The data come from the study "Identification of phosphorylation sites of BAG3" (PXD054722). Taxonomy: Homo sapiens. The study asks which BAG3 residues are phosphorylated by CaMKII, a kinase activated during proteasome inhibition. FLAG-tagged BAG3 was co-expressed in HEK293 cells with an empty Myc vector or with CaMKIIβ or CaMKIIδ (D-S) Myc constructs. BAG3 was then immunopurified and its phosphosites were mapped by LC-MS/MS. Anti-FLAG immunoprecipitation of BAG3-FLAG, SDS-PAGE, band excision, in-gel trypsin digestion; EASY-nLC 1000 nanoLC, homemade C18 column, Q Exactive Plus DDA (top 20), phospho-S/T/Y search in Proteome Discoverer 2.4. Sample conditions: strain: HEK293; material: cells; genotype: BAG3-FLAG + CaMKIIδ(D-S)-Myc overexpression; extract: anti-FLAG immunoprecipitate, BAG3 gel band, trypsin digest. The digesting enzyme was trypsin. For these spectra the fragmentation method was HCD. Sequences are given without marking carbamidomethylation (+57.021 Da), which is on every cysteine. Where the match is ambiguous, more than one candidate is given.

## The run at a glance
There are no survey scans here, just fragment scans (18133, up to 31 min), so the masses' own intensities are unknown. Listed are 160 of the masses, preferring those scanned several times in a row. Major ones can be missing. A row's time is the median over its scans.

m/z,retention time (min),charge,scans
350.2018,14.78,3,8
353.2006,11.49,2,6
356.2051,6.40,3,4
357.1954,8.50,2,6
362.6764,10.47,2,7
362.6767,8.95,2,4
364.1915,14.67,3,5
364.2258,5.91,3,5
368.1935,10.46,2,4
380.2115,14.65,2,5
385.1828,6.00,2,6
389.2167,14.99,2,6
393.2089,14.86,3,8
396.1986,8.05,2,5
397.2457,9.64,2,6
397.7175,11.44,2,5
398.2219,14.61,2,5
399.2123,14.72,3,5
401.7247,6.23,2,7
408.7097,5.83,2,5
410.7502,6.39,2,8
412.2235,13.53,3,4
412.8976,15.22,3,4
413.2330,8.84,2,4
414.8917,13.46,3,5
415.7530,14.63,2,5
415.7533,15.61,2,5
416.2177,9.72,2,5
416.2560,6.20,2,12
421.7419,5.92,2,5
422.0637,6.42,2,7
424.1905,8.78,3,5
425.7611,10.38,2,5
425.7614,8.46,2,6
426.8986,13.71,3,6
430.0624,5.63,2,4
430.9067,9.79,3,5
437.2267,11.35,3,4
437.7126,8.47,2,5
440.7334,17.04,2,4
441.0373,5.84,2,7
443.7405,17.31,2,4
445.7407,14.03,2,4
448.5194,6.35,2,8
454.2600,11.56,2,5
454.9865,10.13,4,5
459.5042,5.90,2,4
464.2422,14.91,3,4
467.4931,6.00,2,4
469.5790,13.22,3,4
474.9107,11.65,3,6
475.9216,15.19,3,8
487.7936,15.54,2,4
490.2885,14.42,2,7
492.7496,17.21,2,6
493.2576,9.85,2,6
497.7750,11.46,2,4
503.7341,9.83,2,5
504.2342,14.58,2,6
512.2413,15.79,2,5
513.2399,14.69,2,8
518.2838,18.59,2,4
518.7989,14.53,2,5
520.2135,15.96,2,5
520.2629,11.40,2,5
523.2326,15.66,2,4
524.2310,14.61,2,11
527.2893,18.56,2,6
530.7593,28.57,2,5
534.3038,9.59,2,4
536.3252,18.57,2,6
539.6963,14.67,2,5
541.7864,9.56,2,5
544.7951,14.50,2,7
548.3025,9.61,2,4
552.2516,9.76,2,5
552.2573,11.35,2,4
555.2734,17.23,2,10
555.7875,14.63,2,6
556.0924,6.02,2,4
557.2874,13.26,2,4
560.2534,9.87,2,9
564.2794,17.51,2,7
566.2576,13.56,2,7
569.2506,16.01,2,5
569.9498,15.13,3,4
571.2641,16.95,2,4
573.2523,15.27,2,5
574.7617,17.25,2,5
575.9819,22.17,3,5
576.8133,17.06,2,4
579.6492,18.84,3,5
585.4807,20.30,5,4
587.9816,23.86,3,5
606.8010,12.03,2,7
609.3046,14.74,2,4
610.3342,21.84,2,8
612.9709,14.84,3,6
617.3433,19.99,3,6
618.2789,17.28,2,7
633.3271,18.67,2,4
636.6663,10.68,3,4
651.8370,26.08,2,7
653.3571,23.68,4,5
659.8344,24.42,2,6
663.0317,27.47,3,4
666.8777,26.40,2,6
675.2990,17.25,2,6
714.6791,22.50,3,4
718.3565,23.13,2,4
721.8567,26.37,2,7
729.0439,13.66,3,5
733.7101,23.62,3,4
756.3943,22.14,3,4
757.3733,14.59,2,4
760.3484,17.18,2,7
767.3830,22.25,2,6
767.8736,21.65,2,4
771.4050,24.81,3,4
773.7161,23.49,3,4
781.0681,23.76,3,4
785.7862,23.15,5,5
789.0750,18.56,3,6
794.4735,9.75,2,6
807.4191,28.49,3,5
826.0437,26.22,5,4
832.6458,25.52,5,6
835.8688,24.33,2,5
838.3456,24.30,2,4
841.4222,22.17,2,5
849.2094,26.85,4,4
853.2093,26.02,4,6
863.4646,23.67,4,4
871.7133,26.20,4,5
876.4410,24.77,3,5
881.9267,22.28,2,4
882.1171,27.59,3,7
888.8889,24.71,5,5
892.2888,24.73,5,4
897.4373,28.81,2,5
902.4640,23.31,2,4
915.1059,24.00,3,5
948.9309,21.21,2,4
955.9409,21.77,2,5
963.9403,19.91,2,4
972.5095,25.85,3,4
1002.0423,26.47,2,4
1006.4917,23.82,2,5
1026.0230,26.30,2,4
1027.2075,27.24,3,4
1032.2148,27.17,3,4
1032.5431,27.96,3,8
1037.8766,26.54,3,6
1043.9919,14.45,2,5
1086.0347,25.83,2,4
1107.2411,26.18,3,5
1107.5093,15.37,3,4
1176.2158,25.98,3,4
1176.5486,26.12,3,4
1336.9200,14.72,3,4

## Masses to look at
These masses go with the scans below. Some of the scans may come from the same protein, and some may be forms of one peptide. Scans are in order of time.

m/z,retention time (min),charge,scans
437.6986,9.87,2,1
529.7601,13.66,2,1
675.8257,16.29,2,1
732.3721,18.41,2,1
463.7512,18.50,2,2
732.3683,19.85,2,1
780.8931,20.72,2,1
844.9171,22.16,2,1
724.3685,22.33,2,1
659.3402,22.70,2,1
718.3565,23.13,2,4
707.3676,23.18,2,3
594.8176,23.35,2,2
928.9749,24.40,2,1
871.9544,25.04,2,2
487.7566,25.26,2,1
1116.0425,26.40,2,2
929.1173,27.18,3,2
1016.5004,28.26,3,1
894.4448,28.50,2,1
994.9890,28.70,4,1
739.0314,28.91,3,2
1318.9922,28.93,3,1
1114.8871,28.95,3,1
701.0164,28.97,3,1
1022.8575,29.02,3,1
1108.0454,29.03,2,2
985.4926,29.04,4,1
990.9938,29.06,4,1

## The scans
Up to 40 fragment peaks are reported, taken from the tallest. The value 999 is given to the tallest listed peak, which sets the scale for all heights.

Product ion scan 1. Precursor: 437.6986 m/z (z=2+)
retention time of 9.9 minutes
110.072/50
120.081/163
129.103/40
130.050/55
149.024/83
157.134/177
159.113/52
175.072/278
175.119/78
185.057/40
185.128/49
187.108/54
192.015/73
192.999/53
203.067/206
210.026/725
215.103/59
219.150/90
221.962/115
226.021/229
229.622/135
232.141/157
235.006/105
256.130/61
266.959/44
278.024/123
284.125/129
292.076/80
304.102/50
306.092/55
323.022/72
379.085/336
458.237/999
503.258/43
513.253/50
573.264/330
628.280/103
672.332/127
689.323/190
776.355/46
Peptide candidates:
- DSVDPEGR 0.99
Protein: BAG family molecular chaperone regulator 3 (BAG3, O95817)
Peak assignments: int(SV-CO) 159.11, a2+ 175.07, y1+ 175.12, b2-H2O+ 185.06, int(SV) 187.11, b2+ 203.07, int(VD) 215.10, y4++ 229.62, y2+ 232.14, b3-H2O+ 284.13, y4+ 458.24, y5+ 573.26, y6+ 672.33

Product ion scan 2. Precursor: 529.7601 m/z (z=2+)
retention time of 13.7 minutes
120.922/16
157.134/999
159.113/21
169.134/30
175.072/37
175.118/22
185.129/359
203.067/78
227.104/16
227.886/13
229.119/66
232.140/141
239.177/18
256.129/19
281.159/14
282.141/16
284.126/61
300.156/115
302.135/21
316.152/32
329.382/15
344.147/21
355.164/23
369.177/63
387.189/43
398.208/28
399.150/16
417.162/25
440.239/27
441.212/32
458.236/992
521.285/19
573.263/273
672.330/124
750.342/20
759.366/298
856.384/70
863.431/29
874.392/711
Compared with scan 1, the neutral mass is about 184.12 Da heavier. Recurring here: that scan's y1+, y2+, y4+, y5+ and y6+. Moved by the same mass: scan 1's b2+ to 387.19 (b4+ here).
Peptide candidates:
- ALDSVDPEGR 0.99
Protein: BAG family molecular chaperone regulator 3 (BAG3, O95817)
Peak assignments: a2+ 157.13, int(DS-CO) 175.07, y1+ 175.12, b2+ 185.13, int(DS) 203.07, int(PE) 227.10, int(LD) 229.12, y2+ 232.14, int(PEG) 284.13, b3+ 300.16, int(DSV) 302.14, int(LDS) 316.15, b4-H2O+ 369.18, b4+ 387.19, int(DPEG) 399.15, int(DSVD) 417.16, y4-NH3+ 441.21, y4+ 458.24, y5+ 573.26, y6+ 672.33, y7+ 759.37, y8-H2O+ 856.38, y8+ 874.39

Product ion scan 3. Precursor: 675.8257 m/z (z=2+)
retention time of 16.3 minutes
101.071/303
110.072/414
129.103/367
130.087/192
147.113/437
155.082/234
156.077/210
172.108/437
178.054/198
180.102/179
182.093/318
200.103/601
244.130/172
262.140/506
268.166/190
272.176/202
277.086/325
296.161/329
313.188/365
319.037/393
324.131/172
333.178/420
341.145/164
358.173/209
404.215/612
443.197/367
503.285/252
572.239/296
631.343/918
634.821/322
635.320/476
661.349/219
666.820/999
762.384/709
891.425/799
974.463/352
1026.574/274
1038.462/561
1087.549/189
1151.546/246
Peptide candidates:
- QAIM[+15.9949]EMGAVAADK 0.99
Protein: BAG family molecular chaperone regulator 3 (BAG3, O95817)
Peak assignments: a1+ 101.07, y1-H2O+ 129.10, y1-NH3+ 130.09, y1+ 147.11, a2+ 172.11, b2-H2O+ 182.09, b2+ 200.10, y2-H2O+ 244.13, y2+ 262.14, int(M[+15.9949]E) 277.09, b3-NH3+ 296.16, b3+ 313.19, y3+ 333.18, y4+ 404.22, b4-NH3+ 443.20, y5+ 503.29, b5-NH3+ 572.24, y7+ 631.34, prec-H2O++ 666.82, y8+ 762.38, y9+ 891.43, y10-CH4SO+ 974.46, y10+ 1038.46, y11-CH4SO+ 1087.55, y11+ 1151.55

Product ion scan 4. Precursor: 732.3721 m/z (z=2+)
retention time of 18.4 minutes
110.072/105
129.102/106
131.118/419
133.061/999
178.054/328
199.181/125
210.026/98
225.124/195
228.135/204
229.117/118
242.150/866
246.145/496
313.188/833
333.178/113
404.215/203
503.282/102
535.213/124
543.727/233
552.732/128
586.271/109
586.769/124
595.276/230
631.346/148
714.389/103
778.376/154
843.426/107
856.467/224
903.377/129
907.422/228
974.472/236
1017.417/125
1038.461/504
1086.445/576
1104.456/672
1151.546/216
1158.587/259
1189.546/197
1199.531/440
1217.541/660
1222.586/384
Relative to scan 3, the neutral mass is about 113.09 Da heavier. Recurring here: scan 3's y3+, y4+, y5+, y7+, y10+ and y11+. Shifted by that mass: scan 3's b2+ to 313.19 (b3+ here).
Peptide candidates:
- LQAIMEM[+15.9949]GAVAADK 0.90
Protein: BAG family molecular chaperone regulator 3 (BAG3, O95817)
Peak assignments: y1-H2O+ 129.10, b2-NH3+ 225.12, int(GAV) 228.14, b2+ 242.15, b3+ 313.19, y3+ 333.18, y4+ 404.22, y5+ 503.28, y7+ 631.35, y8+ 778.38, y9-CH4SO+ 843.43, y9+ 907.42, y10+ 1038.46, y11+ 1151.55, y12-CH4SO+ 1158.59, y12+ 1222.59

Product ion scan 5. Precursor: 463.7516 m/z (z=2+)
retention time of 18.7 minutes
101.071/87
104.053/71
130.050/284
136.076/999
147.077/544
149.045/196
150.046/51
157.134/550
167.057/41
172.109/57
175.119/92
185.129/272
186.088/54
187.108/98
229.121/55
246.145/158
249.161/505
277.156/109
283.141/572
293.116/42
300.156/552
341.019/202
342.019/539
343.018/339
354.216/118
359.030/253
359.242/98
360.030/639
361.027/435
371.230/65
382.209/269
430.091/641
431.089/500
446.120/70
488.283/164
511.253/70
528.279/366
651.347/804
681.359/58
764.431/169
Peptide candidates:
- AIDVPGQVQ 0.99
Protein: BAG family molecular chaperone regulator 3 (BAG3, O95817)
Peak assignments: imm Q 101.07, y1-NH3+ 130.05, y1+ 147.08, a2+ 157.13, b2+ 185.13, y2-NH3+ 229.12, y2+ 246.15, int(PGQ) 283.14, b3+ 300.16, int(VPGQ) 382.21, y5-NH3+ 511.25, y5+ 528.28, b7+ 681.36

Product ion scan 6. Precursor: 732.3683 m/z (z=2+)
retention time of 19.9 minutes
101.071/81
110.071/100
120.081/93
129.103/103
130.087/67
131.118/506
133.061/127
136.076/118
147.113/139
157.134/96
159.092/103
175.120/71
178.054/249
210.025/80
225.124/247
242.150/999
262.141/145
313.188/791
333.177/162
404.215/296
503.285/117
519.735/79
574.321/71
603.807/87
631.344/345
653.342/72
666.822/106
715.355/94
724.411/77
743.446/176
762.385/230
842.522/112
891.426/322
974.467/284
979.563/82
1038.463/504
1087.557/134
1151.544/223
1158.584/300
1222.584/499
Same precursor as scan 4. A modification may sit on another residue here, which would move the fragments between the two sites. Recurring here: scan 4's b3+, y3+, y4+, y5+, y7+, y10+, y11+ and y12+.
Peptide candidates:
- LQAIM[+15.9949]EMGAVAADK 0.99
Protein: BAG family molecular chaperone regulator 3 (BAG3, O95817)
Peak assignments: imm Q 101.07, y1-H2O+ 129.10, y1-NH3+ 130.09, y1+ 147.11, b2-NH3+ 225.12, b2+ 242.15, y2+ 262.14, b3+ 313.19, y3+ 333.18, y4+ 404.22, y5+ 503.29, y10++ 519.74, y6+ 574.32, y7+ 631.34, y13-H2O++ 666.82, y8+ 762.39, y9+ 891.43, y10-CH4SO+ 974.47, y10+ 1038.46, y11+ 1151.54, y12-CH4SO+ 1158.58, y12+ 1222.58

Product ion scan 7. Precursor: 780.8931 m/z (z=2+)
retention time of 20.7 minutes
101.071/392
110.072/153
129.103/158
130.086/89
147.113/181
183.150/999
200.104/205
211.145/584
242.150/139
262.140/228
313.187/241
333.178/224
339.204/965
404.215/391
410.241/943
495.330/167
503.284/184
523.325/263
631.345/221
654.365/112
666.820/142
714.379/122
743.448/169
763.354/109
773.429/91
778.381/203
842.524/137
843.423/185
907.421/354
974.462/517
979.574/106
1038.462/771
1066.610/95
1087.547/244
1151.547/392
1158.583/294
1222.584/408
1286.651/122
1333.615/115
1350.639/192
Relative to scan 4, the neutral mass is about 97.04 Da heavier. Shared peaks include that scan's y4+, y5+, y7+, y8+, y9+, y10+, y11+ and y12+.
Peptide candidates:
- PLQAIMEM[+15.9949]GAVAADK 0.99
Protein: BAG family molecular chaperone regulator 3 (BAG3, O95817)
Peak assignments: imm Q 101.07, y1-H2O+ 129.10, y1-NH3+ 130.09, y1+ 147.11, a2+ 183.15, int(QA) 200.10, b2+ 211.15, int(LQ) 242.15, y2+ 262.14, int(LQA) 313.19, y3+ 333.18, b3+ 339.20, y4+ 404.22, b4+ 410.24, a5+ 495.33, y5+ 503.28, b5+ 523.33, y7+ 631.35, b6+ 654.37, y13-H2O++ 666.82, y8-CH4SO+ 714.38, y8+ 778.38, y9-CH4SO+ 843.42, y9+ 907.42, y10-CH4SO+ 974.46, y10+ 1038.46, y11-CH4SO+ 1087.55, y11+ 1151.55, y12-CH4SO+ 1158.58, y12+ 1222.58, y13-CH4SO+ 1286.65, y13-NH3+ 1333.62, y13+ 1350.64

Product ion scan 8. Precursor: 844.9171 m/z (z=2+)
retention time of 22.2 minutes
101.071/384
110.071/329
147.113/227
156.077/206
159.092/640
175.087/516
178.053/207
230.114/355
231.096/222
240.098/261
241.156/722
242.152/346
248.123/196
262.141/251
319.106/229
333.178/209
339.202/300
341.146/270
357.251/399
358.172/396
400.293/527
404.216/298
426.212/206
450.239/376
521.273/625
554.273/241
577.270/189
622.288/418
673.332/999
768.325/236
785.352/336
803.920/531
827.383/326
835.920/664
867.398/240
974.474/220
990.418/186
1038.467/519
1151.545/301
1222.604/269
Against scan 7, this peptide measures about 128.05 Da heavier. The peaks in common include scan 7's y1+, y2+, y3+, y4+, y10+ and y11+. Shifted by that mass: that scan's b2+ to 339.20 (b3+ here).
Peptide candidates:
- QPLQAIM[+15.9949]EMGAVAADK 0.50
- QPLQAIMEM[+15.9949]GAVAADK 0.40
Protein: BAG family molecular chaperone regulator 3 (BAG3, O95817)
Peak assignments, assuming the first: a1+ 101.07, y1+ 147.11, int(AVA) 242.15, y2+ 262.14, y3+ 333.18, b3+ 339.20, y4+ 404.22, b4-NH3+ 450.24, b5-NH3+ 521.27, prec-H2O++ 835.92, y10+ 1038.47, y11+ 1151.55

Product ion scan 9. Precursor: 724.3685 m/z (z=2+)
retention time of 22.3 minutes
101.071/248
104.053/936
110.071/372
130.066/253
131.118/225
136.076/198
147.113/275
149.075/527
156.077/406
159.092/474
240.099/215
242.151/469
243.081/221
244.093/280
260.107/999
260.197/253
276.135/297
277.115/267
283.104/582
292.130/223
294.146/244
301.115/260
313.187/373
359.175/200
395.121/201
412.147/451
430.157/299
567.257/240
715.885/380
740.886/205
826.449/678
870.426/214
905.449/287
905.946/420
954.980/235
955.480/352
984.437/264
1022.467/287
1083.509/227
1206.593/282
Peptide candidates:
- LQAIMEMGAVAADK 0.40
- another sequence or form 0.60
Protein: BAG family molecular chaperone regulator 3 (BAG3, O95817), if the peptide is right
Peak assignments: imm Q 101.07, imm M 104.05, y1+ 147.11, b2+ 242.15, b3+ 313.19, y10+ 1022.47, y12+ 1206.59

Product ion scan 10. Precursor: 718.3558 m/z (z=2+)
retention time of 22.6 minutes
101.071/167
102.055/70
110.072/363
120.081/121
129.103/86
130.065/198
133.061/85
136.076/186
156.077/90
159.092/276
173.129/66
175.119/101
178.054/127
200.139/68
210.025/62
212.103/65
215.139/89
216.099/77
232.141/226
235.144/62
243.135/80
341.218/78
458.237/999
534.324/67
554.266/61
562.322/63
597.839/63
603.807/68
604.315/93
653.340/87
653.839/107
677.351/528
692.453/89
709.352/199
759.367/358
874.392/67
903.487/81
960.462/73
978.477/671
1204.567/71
Peptide candidates: unassigned

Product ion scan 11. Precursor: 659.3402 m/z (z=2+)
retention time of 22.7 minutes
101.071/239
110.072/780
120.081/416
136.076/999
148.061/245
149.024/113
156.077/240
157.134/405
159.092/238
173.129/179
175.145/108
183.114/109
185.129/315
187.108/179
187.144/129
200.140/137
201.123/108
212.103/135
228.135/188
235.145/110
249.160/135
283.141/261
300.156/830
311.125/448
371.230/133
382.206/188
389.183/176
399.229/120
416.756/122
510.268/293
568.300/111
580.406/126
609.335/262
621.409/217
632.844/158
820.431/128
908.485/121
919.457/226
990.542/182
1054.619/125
Against scan 5, this peptide measures about 391.18 Da heavier. Recurring here: that scan's b2+ and b3+. Shifted by that mass: scan 5's y5+ to 919.46 (y8+ here).
Peptide candidates:
- AIDVPGQVQVYE 0.99
Protein: BAG family molecular chaperone regulator 3 (BAG3, O95817)
Peak assignments: imm Q 101.07, imm Y 136.08, y1+ 148.06, a2+ 157.13, b2+ 185.13, int(PGQ) 283.14, b3+ 300.16, y2+ 311.13, a4+ 371.23, b4+ 399.23, int(PGQVQ) 510.27, int(PGQVQV) 609.34, b9+ 908.49, y8+ 919.46

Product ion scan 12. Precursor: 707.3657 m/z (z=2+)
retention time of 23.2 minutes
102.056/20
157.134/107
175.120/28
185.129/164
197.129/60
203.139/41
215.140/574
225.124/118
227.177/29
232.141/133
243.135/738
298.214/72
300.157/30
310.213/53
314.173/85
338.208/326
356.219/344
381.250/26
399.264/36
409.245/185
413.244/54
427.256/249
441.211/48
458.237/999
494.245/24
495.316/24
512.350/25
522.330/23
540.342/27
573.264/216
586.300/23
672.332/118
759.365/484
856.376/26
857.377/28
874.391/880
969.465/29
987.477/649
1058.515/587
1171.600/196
Against scan 2, this peptide measures about 355.21 Da heavier. Shared peaks include that scan's y1+, y2+, y4+, y5+, y6+, y7+ and y8+. Shifted by that mass: that scan's b2+ to 540.34 (b5+ here).
Peptide candidates:
- ELLALDSVDPEGR 0.99
Protein: BAG family molecular chaperone regulator 3 (BAG3, O95817)
Peak assignments: a1+ 102.06, int(LA-CO) 157.13, y1+ 175.12, int(LA) 185.13, a2+ 215.14, b2-H2O+ 225.12, int(LL) 227.18, y2+ 232.14, b2+ 243.14, int(LLA) 298.21, int(ALD) 300.16, b3-H2O+ 338.21, b3+ 356.22, a4+ 399.26, b4-H2O+ 409.25, int(LALD) 413.24, b4+ 427.26, y4-NH3+ 441.21, y4+ 458.24, y9++ 494.25, b5-H2O+ 522.33, b5+ 540.34, y5+ 573.26, y11++ 586.30, y6+ 672.33, y7+ 759.37, y8-H2O+ 856.38, y8-H2O+ isotope 857.38, y8+ 874.39, y9-H2O+ 969.47, y9+ 987.48, y10+ 1058.52, y11+ 1171.60

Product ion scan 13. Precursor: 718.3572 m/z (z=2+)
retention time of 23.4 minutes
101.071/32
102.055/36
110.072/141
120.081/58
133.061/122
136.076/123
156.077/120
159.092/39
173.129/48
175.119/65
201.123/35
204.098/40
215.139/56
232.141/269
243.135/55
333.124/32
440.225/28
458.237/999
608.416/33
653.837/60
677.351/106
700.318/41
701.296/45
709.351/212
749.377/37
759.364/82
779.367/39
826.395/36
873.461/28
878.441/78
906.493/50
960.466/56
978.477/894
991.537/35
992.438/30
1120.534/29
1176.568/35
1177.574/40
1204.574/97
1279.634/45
Compared with scan 12, this peptide measures about 21.98 Da heavier. Recurring here: scan 12's b2+, y1+, y2+, y4+ and y7+.
Peptide candidates:
- ELLALDSVDPEGR with a sodium ion in place of a proton (+21.982 Da) (unlocalised) 0.90
Protein: BAG family molecular chaperone regulator 3 (BAG3, O95817)
Peak assignments: a1+ 102.06, y1+ 175.12, a2+ 215.14, y2+ 232.14, b2+ 243.14, y4-H2O+ 440.23, y4+ 458.24, y12++ 653.84, b6+ 677.35, prec-H2O++ 709.35, y7+ 759.36, b9-H2O+ 960.47, b9+ 978.48, y9-NH3+ 992.44, b11+ 1204.57

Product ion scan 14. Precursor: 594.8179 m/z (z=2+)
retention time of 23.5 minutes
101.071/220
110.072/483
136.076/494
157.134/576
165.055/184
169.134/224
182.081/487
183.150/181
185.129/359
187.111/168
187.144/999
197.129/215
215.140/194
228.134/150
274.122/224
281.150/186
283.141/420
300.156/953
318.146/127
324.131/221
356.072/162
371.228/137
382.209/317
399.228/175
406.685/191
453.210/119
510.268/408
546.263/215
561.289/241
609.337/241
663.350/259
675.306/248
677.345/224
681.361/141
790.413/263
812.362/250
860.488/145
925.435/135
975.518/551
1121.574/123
Compared with scan 11, the neutral mass is about 129.04 Da lighter. The peaks in common include that scan's b2+, b3+ and b4+. Moved by the same mass: scan 11's y2+ to 182.08 (y1+ here), y8+ to 790.41 (y7+ here).
Peptide candidates:
- AIDVPGQVQVY 0.99
Protein: BAG family molecular chaperone regulator 3 (BAG3, O95817)
Peak assignments: imm Q 101.07, imm Y 136.08, a2+ 157.13, y1+ 182.08, b2+ 185.13, y2+ 281.15, int(PGQ) 283.14, b3+ 300.16, a4+ 371.23, int(VPGQ) 382.21, b4+ 399.23, int(PGQVQ) 510.27, int(PGQVQV) 609.34, b7-H2O+ 663.35, b7+ 681.36, y7+ 790.41

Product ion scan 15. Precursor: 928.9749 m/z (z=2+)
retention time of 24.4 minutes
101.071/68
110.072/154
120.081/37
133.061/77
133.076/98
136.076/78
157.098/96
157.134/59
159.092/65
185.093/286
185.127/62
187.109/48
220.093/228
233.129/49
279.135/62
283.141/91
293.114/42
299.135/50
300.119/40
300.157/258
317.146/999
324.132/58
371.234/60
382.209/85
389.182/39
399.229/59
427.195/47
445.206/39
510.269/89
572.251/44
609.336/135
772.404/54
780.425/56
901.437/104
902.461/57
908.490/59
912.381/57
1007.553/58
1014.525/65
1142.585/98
Compared with scan 11, this peptide measures about 539.27 Da heavier. The peaks in common include that scan's b2+, b3+, b4+ and b9+.
Peptide candidates:
- AIDVPGQVQVYELQPSN 0.99
Protein: BAG family molecular chaperone regulator 3 (BAG3, O95817)
Peak assignments: imm Q 101.07, y1+ 133.06, imm Y 136.08, int(PS-CO) 157.10, a2+ 157.13, int(PS) 185.09, b2+ 185.13, y2+ 220.09, int(PGQ) 283.14, int(YE) 293.11, y3-H2O+ 299.14, y3-NH3+ 300.12, b3+ 300.16, y3+ 317.15, int(VPGQ) 382.21, b4+ 399.23, y4-H2O+ 427.20, y4+ 445.21, int(PGQVQ) 510.27, int(PGQVQV) 609.34, b8+ 780.43, b9+ 908.49, b10+ 1007.55

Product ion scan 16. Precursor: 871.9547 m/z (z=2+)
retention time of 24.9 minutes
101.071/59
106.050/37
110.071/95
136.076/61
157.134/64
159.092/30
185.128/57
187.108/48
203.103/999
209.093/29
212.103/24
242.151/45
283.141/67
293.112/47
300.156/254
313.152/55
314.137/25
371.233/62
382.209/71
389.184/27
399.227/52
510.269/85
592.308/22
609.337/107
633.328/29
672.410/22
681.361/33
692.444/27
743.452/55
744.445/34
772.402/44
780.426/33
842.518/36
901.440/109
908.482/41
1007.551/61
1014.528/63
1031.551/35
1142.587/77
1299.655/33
Against scan 15, the neutral mass is about 114.04 Da lighter. Recurring here: that scan's b2+, b3+, b4+, b8+, b9+ and b10+. Moved by the same mass: scan 15's y2+ to 106.05 (y1+ here), y3+ to 203.10 (y2+ here).
Peptide candidates:
- AIDVPGQVQVYELQPS 0.99
Protein: BAG family molecular chaperone regulator 3 (BAG3, O95817)
Peak assignments: imm Q 101.07, y1+ 106.05, imm Y 136.08, a2+ 157.13, b2+ 185.13, y2+ 203.10, int(LQ) 242.15, int(PGQ) 283.14, int(YE) 293.11, b3+ 300.16, y3-H2O+ 313.15, y3-NH3+ 314.14, int(VPGQ) 382.21, b4+ 399.23, int(PGQVQ) 510.27, int(PGQVQV) 609.34, b7+ 681.36, b8+ 780.43, b9+ 908.48, b10+ 1007.55, b12+ 1299.66

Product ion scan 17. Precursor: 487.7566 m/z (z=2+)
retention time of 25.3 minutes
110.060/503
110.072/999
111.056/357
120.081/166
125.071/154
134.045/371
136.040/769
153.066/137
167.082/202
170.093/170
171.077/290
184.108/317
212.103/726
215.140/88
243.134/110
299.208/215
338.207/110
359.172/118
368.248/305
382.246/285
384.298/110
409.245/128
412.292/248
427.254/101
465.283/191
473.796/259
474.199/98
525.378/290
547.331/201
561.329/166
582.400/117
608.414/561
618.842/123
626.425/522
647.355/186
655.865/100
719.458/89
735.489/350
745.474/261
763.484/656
Compared with scan 12, this peptide measures about 439.22 Da lighter. Recurring here: scan 12's b2+ and b4+. Shifted by that mass: scan 12's y5+ to 134.05 (y1+ here).
Peptide candidates:
- ELLALDSVD 0.65
- another sequence or form 0.35
Protein: BAG family molecular chaperone regulator 3 (BAG3, O95817), if the peptide is right
Peak assignments: y1+ 134.05, a2+ 215.14, b2+ 243.13, b3-H2O+ 338.21, b4-H2O+ 409.25, b4+ 427.25

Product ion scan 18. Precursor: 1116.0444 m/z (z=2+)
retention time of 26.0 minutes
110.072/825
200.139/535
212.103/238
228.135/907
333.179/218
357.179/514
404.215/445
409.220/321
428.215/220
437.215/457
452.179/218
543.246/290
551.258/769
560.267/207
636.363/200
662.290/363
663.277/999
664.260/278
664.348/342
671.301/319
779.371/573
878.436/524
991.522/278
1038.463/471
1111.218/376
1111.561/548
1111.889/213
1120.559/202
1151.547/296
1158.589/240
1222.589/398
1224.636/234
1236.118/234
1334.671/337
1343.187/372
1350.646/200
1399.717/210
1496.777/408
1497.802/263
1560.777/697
Against scan 7, the neutral mass is about 670.30 Da heavier. Recurring here: that scan's y3+, y4+, y10+, y11+, y12+ and y13+.
Peptide candidates:
- NLEADQPLQAIMEM[+15.9949]GAVAADK 0.70
- NLEADQPLQAIM[+15.9949]EMGAVAADK 0.30
Protein: BAG family molecular chaperone regulator 3 (BAG3, O95817)
Peak assignments, assuming the first: a2+ 200.14, b2+ 228.14, y3+ 333.18, b3+ 357.18, y4+ 404.22, b4+ 428.22, b5+ 543.25, b6+ 671.30, y10+ 1038.46, y11+ 1151.55, y12-CH4SO+ 1158.59, y12+ 1222.59, y13+ 1350.65, y15-CH4SO+ 1496.78, y15+ 1560.78

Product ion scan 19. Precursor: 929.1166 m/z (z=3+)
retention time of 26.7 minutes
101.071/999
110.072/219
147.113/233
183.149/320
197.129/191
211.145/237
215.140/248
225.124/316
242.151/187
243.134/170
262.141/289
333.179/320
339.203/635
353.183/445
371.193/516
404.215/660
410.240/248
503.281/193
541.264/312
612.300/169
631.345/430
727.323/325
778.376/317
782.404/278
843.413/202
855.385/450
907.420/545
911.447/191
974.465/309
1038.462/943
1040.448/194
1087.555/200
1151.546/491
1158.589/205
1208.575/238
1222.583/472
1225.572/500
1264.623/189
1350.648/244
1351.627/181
Compared with scan 7, this peptide measures about 1224.56 Da heavier. Recurring here: scan 7's y5+, y7+, y8+, y9+, y10+, y11+, y12+ and y13+.
Peptide candidates:
- ELQPSNLEADQPLQAIMEM[+15.9949]GAVAADK 0.99
Protein: BAG family molecular chaperone regulator 3 (BAG3, O95817)
Peak assignments: imm Q 101.07, y1+ 147.11, int(PL-CO) 183.15, int(PL) 211.15, a2+ 215.14, b2-H2O+ 225.12, int(LQ) 242.15, b2+ 243.13, y2+ 262.14, y3+ 333.18, int(LQP) 339.20, b3-H2O+ 353.18, b3+ 371.19, y4+ 404.22, int(PLQA) 410.24, y5+ 503.28, int(PSNLE) 541.26, int(PSNLEA) 612.30, y7+ 631.35, y8+ 778.38, b7+ 782.40, y9+ 907.42, b8+ 911.45, y10-CH4SO+ 974.47, y10+ 1038.46, y11+ 1151.55, y12-CH4SO+ 1158.59, y12+ 1222.58, b11+ 1225.57, y13+ 1350.65

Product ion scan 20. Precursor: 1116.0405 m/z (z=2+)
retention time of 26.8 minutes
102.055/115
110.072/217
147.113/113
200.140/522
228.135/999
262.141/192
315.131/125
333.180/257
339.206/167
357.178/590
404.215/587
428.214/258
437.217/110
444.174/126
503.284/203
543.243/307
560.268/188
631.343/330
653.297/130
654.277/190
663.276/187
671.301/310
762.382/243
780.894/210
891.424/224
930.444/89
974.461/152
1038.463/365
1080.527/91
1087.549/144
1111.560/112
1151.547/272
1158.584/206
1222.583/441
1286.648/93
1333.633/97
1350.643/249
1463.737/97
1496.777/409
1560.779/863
Against scan 19, the neutral mass is about 554.26 Da lighter. Recurring here: that scan's y3+, y4+, y5+, y7+, y10+, y11+, y12+ and y13+. Shifted by that mass: that scan's b8+ to 357.18 (b3+ here), b11+ to 671.30 (b6+ here).
Peptide candidates:
- NLEADQPLQAIM[+15.9949]EMGAVAADK 0.99
Protein: BAG family molecular chaperone regulator 3 (BAG3, O95817)
Peak assignments: imm E 102.06, y1+ 147.11, a2+ 200.14, b2+ 228.14, y2+ 262.14, int(ADQ) 315.13, y3+ 333.18, int(QPL) 339.21, b3+ 357.18, y4+ 404.22, b4+ 428.21, int(EADQ) 444.17, y5+ 503.28, b5+ 543.24, y7+ 631.34, b6-H2O+ 653.30, b6-NH3+ 654.28, b6+ 671.30, y8+ 762.38, y15++ 780.89, y9+ 891.42, y10-CH4SO+ 974.46, y10+ 1038.46, b10+ 1080.53, y11-CH4SO+ 1087.55, y11+ 1151.55, y12-CH4SO+ 1158.58, y12+ 1222.58, y13-CH4SO+ 1286.65, y13+ 1350.64, y14+ 1463.74, y15-CH4SO+ 1496.78, y15+ 1560.78

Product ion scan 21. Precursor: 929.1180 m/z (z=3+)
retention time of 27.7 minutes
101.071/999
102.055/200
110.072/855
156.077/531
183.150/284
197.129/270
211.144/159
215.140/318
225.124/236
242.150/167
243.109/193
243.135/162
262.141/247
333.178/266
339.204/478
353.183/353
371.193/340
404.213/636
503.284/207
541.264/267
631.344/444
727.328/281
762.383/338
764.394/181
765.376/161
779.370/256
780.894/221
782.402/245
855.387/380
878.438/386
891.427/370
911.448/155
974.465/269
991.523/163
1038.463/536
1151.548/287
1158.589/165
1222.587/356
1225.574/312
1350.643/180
Same precursor as scan 19. A modification may sit on another residue here, which would move the fragments between the two sites. The peaks in common include scan 19's y3+, y4+, y5+, y7+, y10+, y11+, y12+ and y13+.
Peptide candidates:
- ELQPSNLEADQPLQAIM[+15.9949]EMGAVAADK 0.99
Protein: BAG family molecular chaperone regulator 3 (BAG3, O95817)
Peak assignments: imm Q 101.07, a1+ 102.06, int(PL-CO) 183.15, int(PL) 211.14, a2+ 215.14, b2-H2O+ 225.12, int(LQ) 242.15, b2+ 243.14, y2+ 262.14, y3+ 333.18, int(LQP) 339.20, b3-H2O+ 353.18, b3+ 371.19, y4+ 404.21, y5+ 503.28, int(PSNLE) 541.26, y7+ 631.34, y8+ 762.38, b7-H2O+ 764.39, b7-NH3+ 765.38, y15++ 780.89, b7+ 782.40, y9+ 891.43, b8+ 911.45, y10-CH4SO+ 974.47, y10+ 1038.46, y11+ 1151.55, y12-CH4SO+ 1158.59, y12+ 1222.59, b11+ 1225.57, y13+ 1350.64

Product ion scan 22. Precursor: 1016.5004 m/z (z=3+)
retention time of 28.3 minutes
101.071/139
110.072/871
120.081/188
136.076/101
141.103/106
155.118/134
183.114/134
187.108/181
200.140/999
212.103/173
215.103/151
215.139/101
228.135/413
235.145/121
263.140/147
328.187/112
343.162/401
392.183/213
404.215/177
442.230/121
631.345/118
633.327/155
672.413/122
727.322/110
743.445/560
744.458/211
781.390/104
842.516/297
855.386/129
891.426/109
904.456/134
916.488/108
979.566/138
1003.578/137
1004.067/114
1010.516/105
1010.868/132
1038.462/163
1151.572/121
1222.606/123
Relative to scan 21, this peptide measures about 262.15 Da heavier. Recurring here: that scan's y4+, y7+, y9+ and y10+. Shifted by that mass: scan 21's b3+ to 633.33 (b5+ here).
Peptide candidates:
- VYELQPSNLEADQPLQAIM[+15.9949]EMGAVAADK 0.85
- another sequence or form 0.15
Protein: BAG family molecular chaperone regulator 3 (BAG3, O95817)
Peak assignments: imm Q 101.07, imm Y 136.08, a2+ 235.15, b2+ 263.14, b3+ 392.18, y4+ 404.22, y7+ 631.35, b5+ 633.33, y9+ 891.43, y10+ 1038.46

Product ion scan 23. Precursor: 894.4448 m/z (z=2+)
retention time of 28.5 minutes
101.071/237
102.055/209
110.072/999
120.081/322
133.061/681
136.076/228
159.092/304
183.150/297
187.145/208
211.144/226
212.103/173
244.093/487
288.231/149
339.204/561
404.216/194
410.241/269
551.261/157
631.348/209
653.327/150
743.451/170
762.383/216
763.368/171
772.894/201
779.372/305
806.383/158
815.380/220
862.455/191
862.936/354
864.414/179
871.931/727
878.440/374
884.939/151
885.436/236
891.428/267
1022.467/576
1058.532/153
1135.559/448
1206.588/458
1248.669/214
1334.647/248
Compared with scan 6, the neutral mass is about 324.15 Da heavier. Shared peaks include scan 6's y4+, y7+, y8+ and y9+.
Peptide candidates:
- DQPLQAIMEMGAVAADK 0.90
Protein: BAG family molecular chaperone regulator 3 (BAG3, O95817)
Peak assignments: imm Q 101.07, imm E 102.06, b2+ 244.09, int(QPL) 339.20, y4+ 404.22, int(PLQA) 410.24, y7+ 631.35, b6+ 653.33, y8+ 762.38, y15++ 772.89, prec-H2O++ 885.44, y9+ 891.43, y10+ 1022.47, y11+ 1135.56, y12+ 1206.59, y13+ 1334.65

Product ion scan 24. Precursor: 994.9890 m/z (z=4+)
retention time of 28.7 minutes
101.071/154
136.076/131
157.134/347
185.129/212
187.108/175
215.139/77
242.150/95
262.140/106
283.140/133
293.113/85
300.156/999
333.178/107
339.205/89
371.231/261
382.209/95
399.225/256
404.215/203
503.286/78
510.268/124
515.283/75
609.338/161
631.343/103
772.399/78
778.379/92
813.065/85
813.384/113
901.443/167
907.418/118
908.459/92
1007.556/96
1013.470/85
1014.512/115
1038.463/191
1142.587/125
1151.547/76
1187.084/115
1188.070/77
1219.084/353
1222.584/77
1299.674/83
Peptide candidates:
- AIDVPGQVQVYELQPSNLEADQPLQAIMEM[+15.9949]GAVAADK with a sodium ion in place of a proton (+21.982 Da); the site is not settled 0.40
- another sequence or form 0.60
Protein: BAG family molecular chaperone regulator 3 (BAG3, O95817), if the peptide is right
Peak assignments: imm Q 101.07, imm Y 136.08, a2+ 157.13, b2+ 185.13, int(LQ) 242.15, y2+ 262.14, int(PGQ) 283.14, int(YE) 293.11, b3+ 300.16, y3+ 333.18, int(LQP) 339.21, a4+ 371.23, int(VPGQ) 382.21, b4+ 399.23, y4+ 404.22, y5+ 503.29, int(PGQVQ) 510.27, int(PGQVQV) 609.34, y7+ 631.34, y8+ 778.38, y9+ 907.42, b10+ 1007.56, y19++ 1013.47, y10+ 1038.46, y11+ 1151.55, y23++ 1219.08, y12+ 1222.58, b12+ 1299.67

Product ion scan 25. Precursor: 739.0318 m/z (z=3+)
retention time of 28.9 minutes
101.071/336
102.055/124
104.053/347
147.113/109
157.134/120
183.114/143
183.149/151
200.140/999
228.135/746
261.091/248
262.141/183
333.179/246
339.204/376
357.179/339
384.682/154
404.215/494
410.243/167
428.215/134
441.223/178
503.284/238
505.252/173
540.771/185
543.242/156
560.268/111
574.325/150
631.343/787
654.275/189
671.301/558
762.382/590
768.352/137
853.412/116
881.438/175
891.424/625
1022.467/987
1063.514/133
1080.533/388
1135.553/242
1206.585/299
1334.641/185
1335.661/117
Compared with scan 20, this peptide measures about 15.99 Da lighter. Recurring here: scan 20's y1+, y2+, y3+, y4+, y5+, y7+, y8+ and y9+. Shifted by that mass: that scan's y10+ to 1022.47, y11+ to 1135.55, y12+ to 1206.59, y13+ to 1334.64.
Peptide candidates:
- NLEADQPLQAIMEMGAVAADK 0.99
Protein: BAG family molecular chaperone regulator 3 (BAG3, O95817)
Peak assignments: imm Q 101.07, imm E 102.06, imm M 104.05, y1+ 147.11, a2+ 200.14, b2+ 228.14, int(ME) 261.09, y2+ 262.14, y3+ 333.18, int(QPL) 339.20, b3+ 357.18, y4+ 404.22, int(PLQA) 410.24, b4+ 428.22, y5+ 503.28, b5+ 543.24, y6+ 574.33, y7+ 631.34, b6-NH3+ 654.28, b6+ 671.30, y8+ 762.38, b7+ 768.35, b8+ 881.44, y9+ 891.42, y10+ 1022.47, b10-NH3+ 1063.51, b10+ 1080.53, y11+ 1135.55, y12+ 1206.59, y13+ 1334.64

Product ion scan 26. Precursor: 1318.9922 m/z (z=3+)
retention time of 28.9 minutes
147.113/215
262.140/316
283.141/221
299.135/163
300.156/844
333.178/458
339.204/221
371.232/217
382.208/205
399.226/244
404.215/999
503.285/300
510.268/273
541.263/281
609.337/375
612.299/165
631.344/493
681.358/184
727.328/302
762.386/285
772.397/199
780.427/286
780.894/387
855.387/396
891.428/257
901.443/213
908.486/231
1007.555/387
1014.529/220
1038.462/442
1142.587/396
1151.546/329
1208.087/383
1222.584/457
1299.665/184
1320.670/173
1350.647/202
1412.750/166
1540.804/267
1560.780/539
Relative to scan 22, this peptide measures about 907.48 Da heavier. Recurring here: scan 22's y4+, y7+, y9+ and y10+. Moved by the same mass: that scan's b3+ to 1299.67 (b12+ here), b5+ to 1540.80 (b14+ here).
Peptide candidates:
- AIDVPGQVQVYELQPSNLEADQPLQAIM[+15.9949]EMGAVAADK 0.99
Protein: BAG family molecular chaperone regulator 3 (BAG3, O95817)
Peak assignments: y1+ 147.11, y2+ 262.14, int(PGQ) 283.14, int(PSN) 299.14, b3+ 300.16, y3+ 333.18, int(LQP) 339.20, a4+ 371.23, int(VPGQ) 382.21, b4+ 399.23, y4+ 404.22, y5+ 503.29, int(PGQVQ) 510.27, int(PSNLE) 541.26, int(PGQVQV) 609.34, int(PSNLEA) 612.30, y7+ 631.34, b7+ 681.36, y8+ 762.39, b8+ 780.43, y15++ 780.89, y9+ 891.43, b9+ 908.49, b10+ 1007.56, y10+ 1038.46, y11+ 1151.55, y23++ 1208.09, y12+ 1222.58, b12+ 1299.67, y13+ 1350.65, b13+ 1412.75, b14+ 1540.80, y15+ 1560.78

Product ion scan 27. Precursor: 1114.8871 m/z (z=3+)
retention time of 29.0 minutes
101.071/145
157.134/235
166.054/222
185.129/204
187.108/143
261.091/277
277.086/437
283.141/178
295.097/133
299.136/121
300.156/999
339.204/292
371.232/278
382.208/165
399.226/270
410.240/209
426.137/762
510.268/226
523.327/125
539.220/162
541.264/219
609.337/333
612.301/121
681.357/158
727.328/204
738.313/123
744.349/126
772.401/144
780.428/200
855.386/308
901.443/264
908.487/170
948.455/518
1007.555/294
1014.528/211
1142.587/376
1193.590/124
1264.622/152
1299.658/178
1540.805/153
Compared with scan 26, the neutral mass is about 612.32 Da lighter. Recurring here: scan 26's b3+, b4+, b7+, b8+, b9+, b10+, b12+ and b14+. Shifted by that mass: scan 26's y10+ to 426.14 (y3+ here), y11+ to 539.22 (y4+ here), y15+ to 948.46 (y8+ here).
Peptide candidates:
- AIDVPGQVQVYELQPSNLEADQPLQAIMEM[+15.9949] 0.90
Protein: BAG family molecular chaperone regulator 3 (BAG3, O95817)
Peak assignments: imm Q 101.07, a2+ 157.13, y1+ 166.05, b2+ 185.13, int(ME) 261.09, y2-H2O+ 277.09, int(PGQ) 283.14, y2+ 295.10, int(PSN) 299.14, b3+ 300.16, int(LQP) 339.20, a4+ 371.23, int(VPGQ) 382.21, b4+ 399.23, int(PLQA) 410.24, y3+ 426.14, int(PGQVQ) 510.27, int(PLQAI) 523.33, y4+ 539.22, int(PSNLE) 541.26, int(PGQVQV) 609.34, int(PSNLEA) 612.30, b7+ 681.36, y6+ 738.31, b8+ 780.43, b9+ 908.49, y8+ 948.46, b10+ 1007.56, b12+ 1299.66, b14+ 1540.81

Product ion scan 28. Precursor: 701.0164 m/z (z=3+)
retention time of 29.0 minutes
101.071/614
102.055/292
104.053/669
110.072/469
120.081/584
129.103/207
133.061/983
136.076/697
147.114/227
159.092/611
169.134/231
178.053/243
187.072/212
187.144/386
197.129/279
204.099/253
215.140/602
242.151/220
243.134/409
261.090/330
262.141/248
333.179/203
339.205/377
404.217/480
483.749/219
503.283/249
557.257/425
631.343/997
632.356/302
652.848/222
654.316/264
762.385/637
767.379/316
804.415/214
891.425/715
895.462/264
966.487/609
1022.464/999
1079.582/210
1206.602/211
Compared with scan 25, the neutral mass is about 114.05 Da lighter. Recurring here: scan 25's y3+, y4+, y5+, y7+, y8+, y9+, y10+ and y12+. Moved by the same mass: scan 25's b3+ to 243.13 (b2+ here), b6+ to 557.26 (b5+ here), b7+ to 654.32 (b6+ here), b8+ to 767.38 (b7+ here), b10+ to 966.49 (b9+ here).
Peptide candidates:
- LEADQPLQAIMEMGAVAADK 0.99
Protein: BAG family molecular chaperone regulator 3 (BAG3, O95817)
Peak assignments: imm Q 101.07, imm E 102.06, imm M 104.05, y1-H2O+ 129.10, y1+ 147.11, int(AD) 187.07, a2+ 215.14, int(LQ) 242.15, b2+ 243.13, int(ME) 261.09, y2+ 262.14, y3+ 333.18, int(QPL) 339.21, y4+ 404.22, y5+ 503.28, b5+ 557.26, y7+ 631.34, b6+ 654.32, y8+ 762.39, b7+ 767.38, y9+ 891.43, b8+ 895.46, b9+ 966.49, y10+ 1022.46, b10+ 1079.58, y12+ 1206.60

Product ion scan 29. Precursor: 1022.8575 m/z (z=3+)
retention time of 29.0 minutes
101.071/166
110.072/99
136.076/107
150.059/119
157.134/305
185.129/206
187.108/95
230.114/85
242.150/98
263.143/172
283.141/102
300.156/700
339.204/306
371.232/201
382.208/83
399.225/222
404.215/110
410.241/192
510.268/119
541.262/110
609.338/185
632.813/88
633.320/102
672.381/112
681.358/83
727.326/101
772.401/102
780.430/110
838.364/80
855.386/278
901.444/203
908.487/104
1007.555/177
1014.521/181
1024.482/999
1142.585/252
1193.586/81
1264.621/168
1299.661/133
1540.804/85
Against scan 15, this peptide measures about 1209.62 Da heavier. Recurring here: that scan's b2+, b3+, b4+, b8+, b9+ and b10+.
Peptide candidates:
- AIDVPGQVQVYELQPSNLEADQPLQAIM 0.90
Protein: BAG family molecular chaperone regulator 3 (BAG3, O95817)
Peak assignments: imm Q 101.07, imm Y 136.08, y1+ 150.06, a2+ 157.13, b2+ 185.13, y2+ 263.14, int(PGQ) 283.14, b3+ 300.16, int(LQP) 339.20, a4+ 371.23, int(VPGQ) 382.21, b4+ 399.23, int(PLQA) 410.24, int(PGQVQ) 510.27, int(PSNLE) 541.26, int(PGQVQV) 609.34, y6+ 672.38, b7+ 681.36, b8+ 780.43, b9+ 908.49, b10+ 1007.56, b12+ 1299.66, b14+ 1540.80

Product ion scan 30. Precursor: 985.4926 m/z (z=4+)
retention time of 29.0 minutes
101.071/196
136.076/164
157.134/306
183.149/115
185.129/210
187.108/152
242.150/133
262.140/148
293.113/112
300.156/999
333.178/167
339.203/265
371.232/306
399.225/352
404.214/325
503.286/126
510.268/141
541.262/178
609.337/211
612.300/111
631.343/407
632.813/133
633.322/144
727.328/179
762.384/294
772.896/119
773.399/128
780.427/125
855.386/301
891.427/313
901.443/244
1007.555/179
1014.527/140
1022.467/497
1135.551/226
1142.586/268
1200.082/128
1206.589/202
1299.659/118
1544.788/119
Against scan 26, this peptide measures about 16.01 Da lighter. Recurring here: that scan's b12+, y2+, y3+, y4+, y5+, y7+, y8+ and y9+. Moved by the same mass, divided by the ion's charge: that scan's y10+ to 1022.47, y11+ to 1135.55, y12+ to 1206.59, y15+ to 1544.79, y15++ to 772.90.
Peptide candidates:
- AIDVPGQVQVYELQPSNLEADQPLQAIMEMGAVAADK 0.99
Protein: BAG family molecular chaperone regulator 3 (BAG3, O95817)
Peak assignments: imm Q 101.07, imm Y 136.08, a2+ 157.13, b2+ 185.13, int(LQ) 242.15, y2+ 262.14, int(YE) 293.11, b3+ 300.16, y3+ 333.18, int(LQP) 339.20, a4+ 371.23, b4+ 399.23, y4+ 404.21, y5+ 503.29, int(PGQVQ) 510.27, int(PSNLE) 541.26, int(PGQVQV) 609.34, int(PSNLEA) 612.30, y7+ 631.34, y8+ 762.38, y15++ 772.90, y15++ isotope 773.40, b8+ 780.43, y9+ 891.43, b10+ 1007.56, y10+ 1022.47, y11+ 1135.55, y23++ 1200.08, y12+ 1206.59, b12+ 1299.66, y15+ 1544.79

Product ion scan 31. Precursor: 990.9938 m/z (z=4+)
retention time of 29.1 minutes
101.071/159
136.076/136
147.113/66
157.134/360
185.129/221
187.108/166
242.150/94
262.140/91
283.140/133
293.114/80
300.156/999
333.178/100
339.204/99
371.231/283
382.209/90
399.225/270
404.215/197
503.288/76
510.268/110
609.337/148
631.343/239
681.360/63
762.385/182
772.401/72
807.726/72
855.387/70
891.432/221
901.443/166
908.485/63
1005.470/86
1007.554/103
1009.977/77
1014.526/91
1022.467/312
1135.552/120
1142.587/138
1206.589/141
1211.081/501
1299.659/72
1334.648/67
Compared with scan 30, the neutral mass is about 22.00 Da heavier. Recurring here: that scan's y4+, y5+, y7+, y8+, y9+, y10+, y11+ and y12+. Moved by the same mass, divided by the ion's charge: scan 30's y23++ to 1211.08.
Peptide candidates:
- AIDVPGQVQVYELQPSNLEADQPLQAIMEMGAVAADK plus a sodium ion in place of a proton (+21.982 Da), site not determined 0.90
Protein: BAG family molecular chaperone regulator 3 (BAG3, O95817)
Peak assignments: imm Q 101.07, imm Y 136.08, y1+ 147.11, a2+ 157.13, b2+ 185.13, int(LQ) 242.15, y2+ 262.14, int(PGQ) 283.14, int(YE) 293.11, b3+ 300.16, y3+ 333.18, int(LQP) 339.20, a4+ 371.23, int(VPGQ) 382.21, b4+ 399.23, y4+ 404.22, y5+ 503.29, int(PGQVQ) 510.27, int(PGQVQV) 609.34, y7+ 631.34, b7+ 681.36, y8+ 762.39, y9+ 891.43, b9+ 908.49, y19++ 1005.47, b10+ 1007.55, y10+ 1022.47, y11+ 1135.55, y12+ 1206.59, y23++ 1211.08, b12+ 1299.66, y13+ 1334.65

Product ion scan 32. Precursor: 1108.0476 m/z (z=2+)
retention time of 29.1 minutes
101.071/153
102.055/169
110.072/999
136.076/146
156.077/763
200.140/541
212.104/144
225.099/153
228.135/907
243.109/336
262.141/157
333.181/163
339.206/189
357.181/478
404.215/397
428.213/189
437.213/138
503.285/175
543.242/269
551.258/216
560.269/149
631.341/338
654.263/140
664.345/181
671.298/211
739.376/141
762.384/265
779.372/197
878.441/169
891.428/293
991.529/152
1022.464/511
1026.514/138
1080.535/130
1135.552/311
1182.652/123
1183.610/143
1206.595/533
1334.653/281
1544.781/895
The same neutral mass as scan 25, at another charge and at about the same time. The peaks in common include scan 25's y5+, y7+, y8+, y9+, y10+, y11+, y12+ and y13+.
Peptide candidates:
- NLEADQPLQAIMEMGAVAADK 0.99
Protein: BAG family molecular chaperone regulator 3 (BAG3, O95817)
Peak assignments: imm Q 101.07, imm E 102.06, a2+ 200.14, b2+ 228.14, y2+ 262.14, y3+ 333.18, int(QPL) 339.21, b3+ 357.18, y4+ 404.22, b4+ 428.21, y5+ 503.29, b5+ 543.24, y7+ 631.34, b6+ 671.30, y8+ 762.38, y9+ 891.43, y10+ 1022.46, b10+ 1080.54, y11+ 1135.55, y12+ 1206.60, y13+ 1334.65, y15+ 1544.78

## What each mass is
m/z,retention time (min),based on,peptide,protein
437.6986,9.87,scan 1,DSVDPEGR,BAG3
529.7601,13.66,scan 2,ALDSVDPEGR,BAG3
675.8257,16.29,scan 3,QAIM[+15.9949]EMGAVAADK,BAG3
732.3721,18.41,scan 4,LQAIMEM[+15.9949]GAVAADK,BAG3
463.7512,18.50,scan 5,AIDVPGQVQ,BAG3
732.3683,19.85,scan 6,LQAIM[+15.9949]EMGAVAADK,BAG3
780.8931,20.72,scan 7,PLQAIMEM[+15.9949]GAVAADK,BAG3
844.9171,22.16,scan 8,QPLQAIM[+15.9949]EMGAVAADK (site uncertain),BAG3
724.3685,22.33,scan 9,LQAIMEMGAVAADK (only a guess),"BAG3, if the peptide is right"
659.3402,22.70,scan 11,AIDVPGQVQVYE,BAG3
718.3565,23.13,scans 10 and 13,ELLALDSVDPEGR with a sodium ion in place of a proton (+21.982 Da); the site is not settled,BAG3
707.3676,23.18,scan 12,ELLALDSVDPEGR,BAG3
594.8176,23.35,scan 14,AIDVPGQVQVY,BAG3
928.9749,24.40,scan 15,AIDVPGQVQVYELQPSN,BAG3
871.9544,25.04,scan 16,AIDVPGQVQVYELQPS,BAG3
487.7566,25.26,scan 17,ELLALDSVD (uncertain),"BAG3, if the peptide is right"
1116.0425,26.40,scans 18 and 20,NLEADQPLQAIM[+15.9949]EMGAVAADK,BAG3
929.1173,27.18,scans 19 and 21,ELQPSNLEADQPLQAIM[+15.9949]EMGAVAADK,BAG3
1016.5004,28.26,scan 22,VYELQPSNLEADQPLQAIM[+15.9949]EMGAVAADK,BAG3
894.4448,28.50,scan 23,DQPLQAIMEMGAVAADK,BAG3
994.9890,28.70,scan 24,AIDVPGQVQVYELQPSNLEADQPLQAIMEM[+15.9949]GAVAADK with a sodium ion in place of a proton (+21.982 Da); the site is not settled (only a guess),"BAG3, if the peptide is right"
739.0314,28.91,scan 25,NLEADQPLQAIMEMGAVAADK,BAG3
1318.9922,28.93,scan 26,AIDVPGQVQVYELQPSNLEADQPLQAIM[+15.9949]EMGAVAADK,BAG3
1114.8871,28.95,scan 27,AIDVPGQVQVYELQPSNLEADQPLQAIMEM[+15.9949],BAG3
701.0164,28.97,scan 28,LEADQPLQAIMEMGAVAADK,BAG3
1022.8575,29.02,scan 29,AIDVPGQVQVYELQPSNLEADQPLQAIM,BAG3
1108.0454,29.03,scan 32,NLEADQPLQAIMEMGAVAADK,BAG3
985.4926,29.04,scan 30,AIDVPGQVQVYELQPSNLEADQPLQAIMEMGAVAADK,BAG3
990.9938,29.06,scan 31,"AIDVPGQVQVYELQPSNLEADQPLQAIMEMGAVAADK, carrying a sodium ion in place of a proton (+21.982 Da) at an undetermined site",BAG3

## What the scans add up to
- Scans 1, 2, 3, 4, 5, 6, 7, 8, 11, 12, 13, 14, 15, 16, 18, 19, 20, 21, 22, 23, 25, 26, 27, 28, 29, 30, 31 and 32: 20 peptides of BAG family molecular chaperone regulator 3 (BAG3, O95817). These scans cover residues 461-473 and 498-534 of its 575 residues. Scans 9, 17 and 24 may belong here too.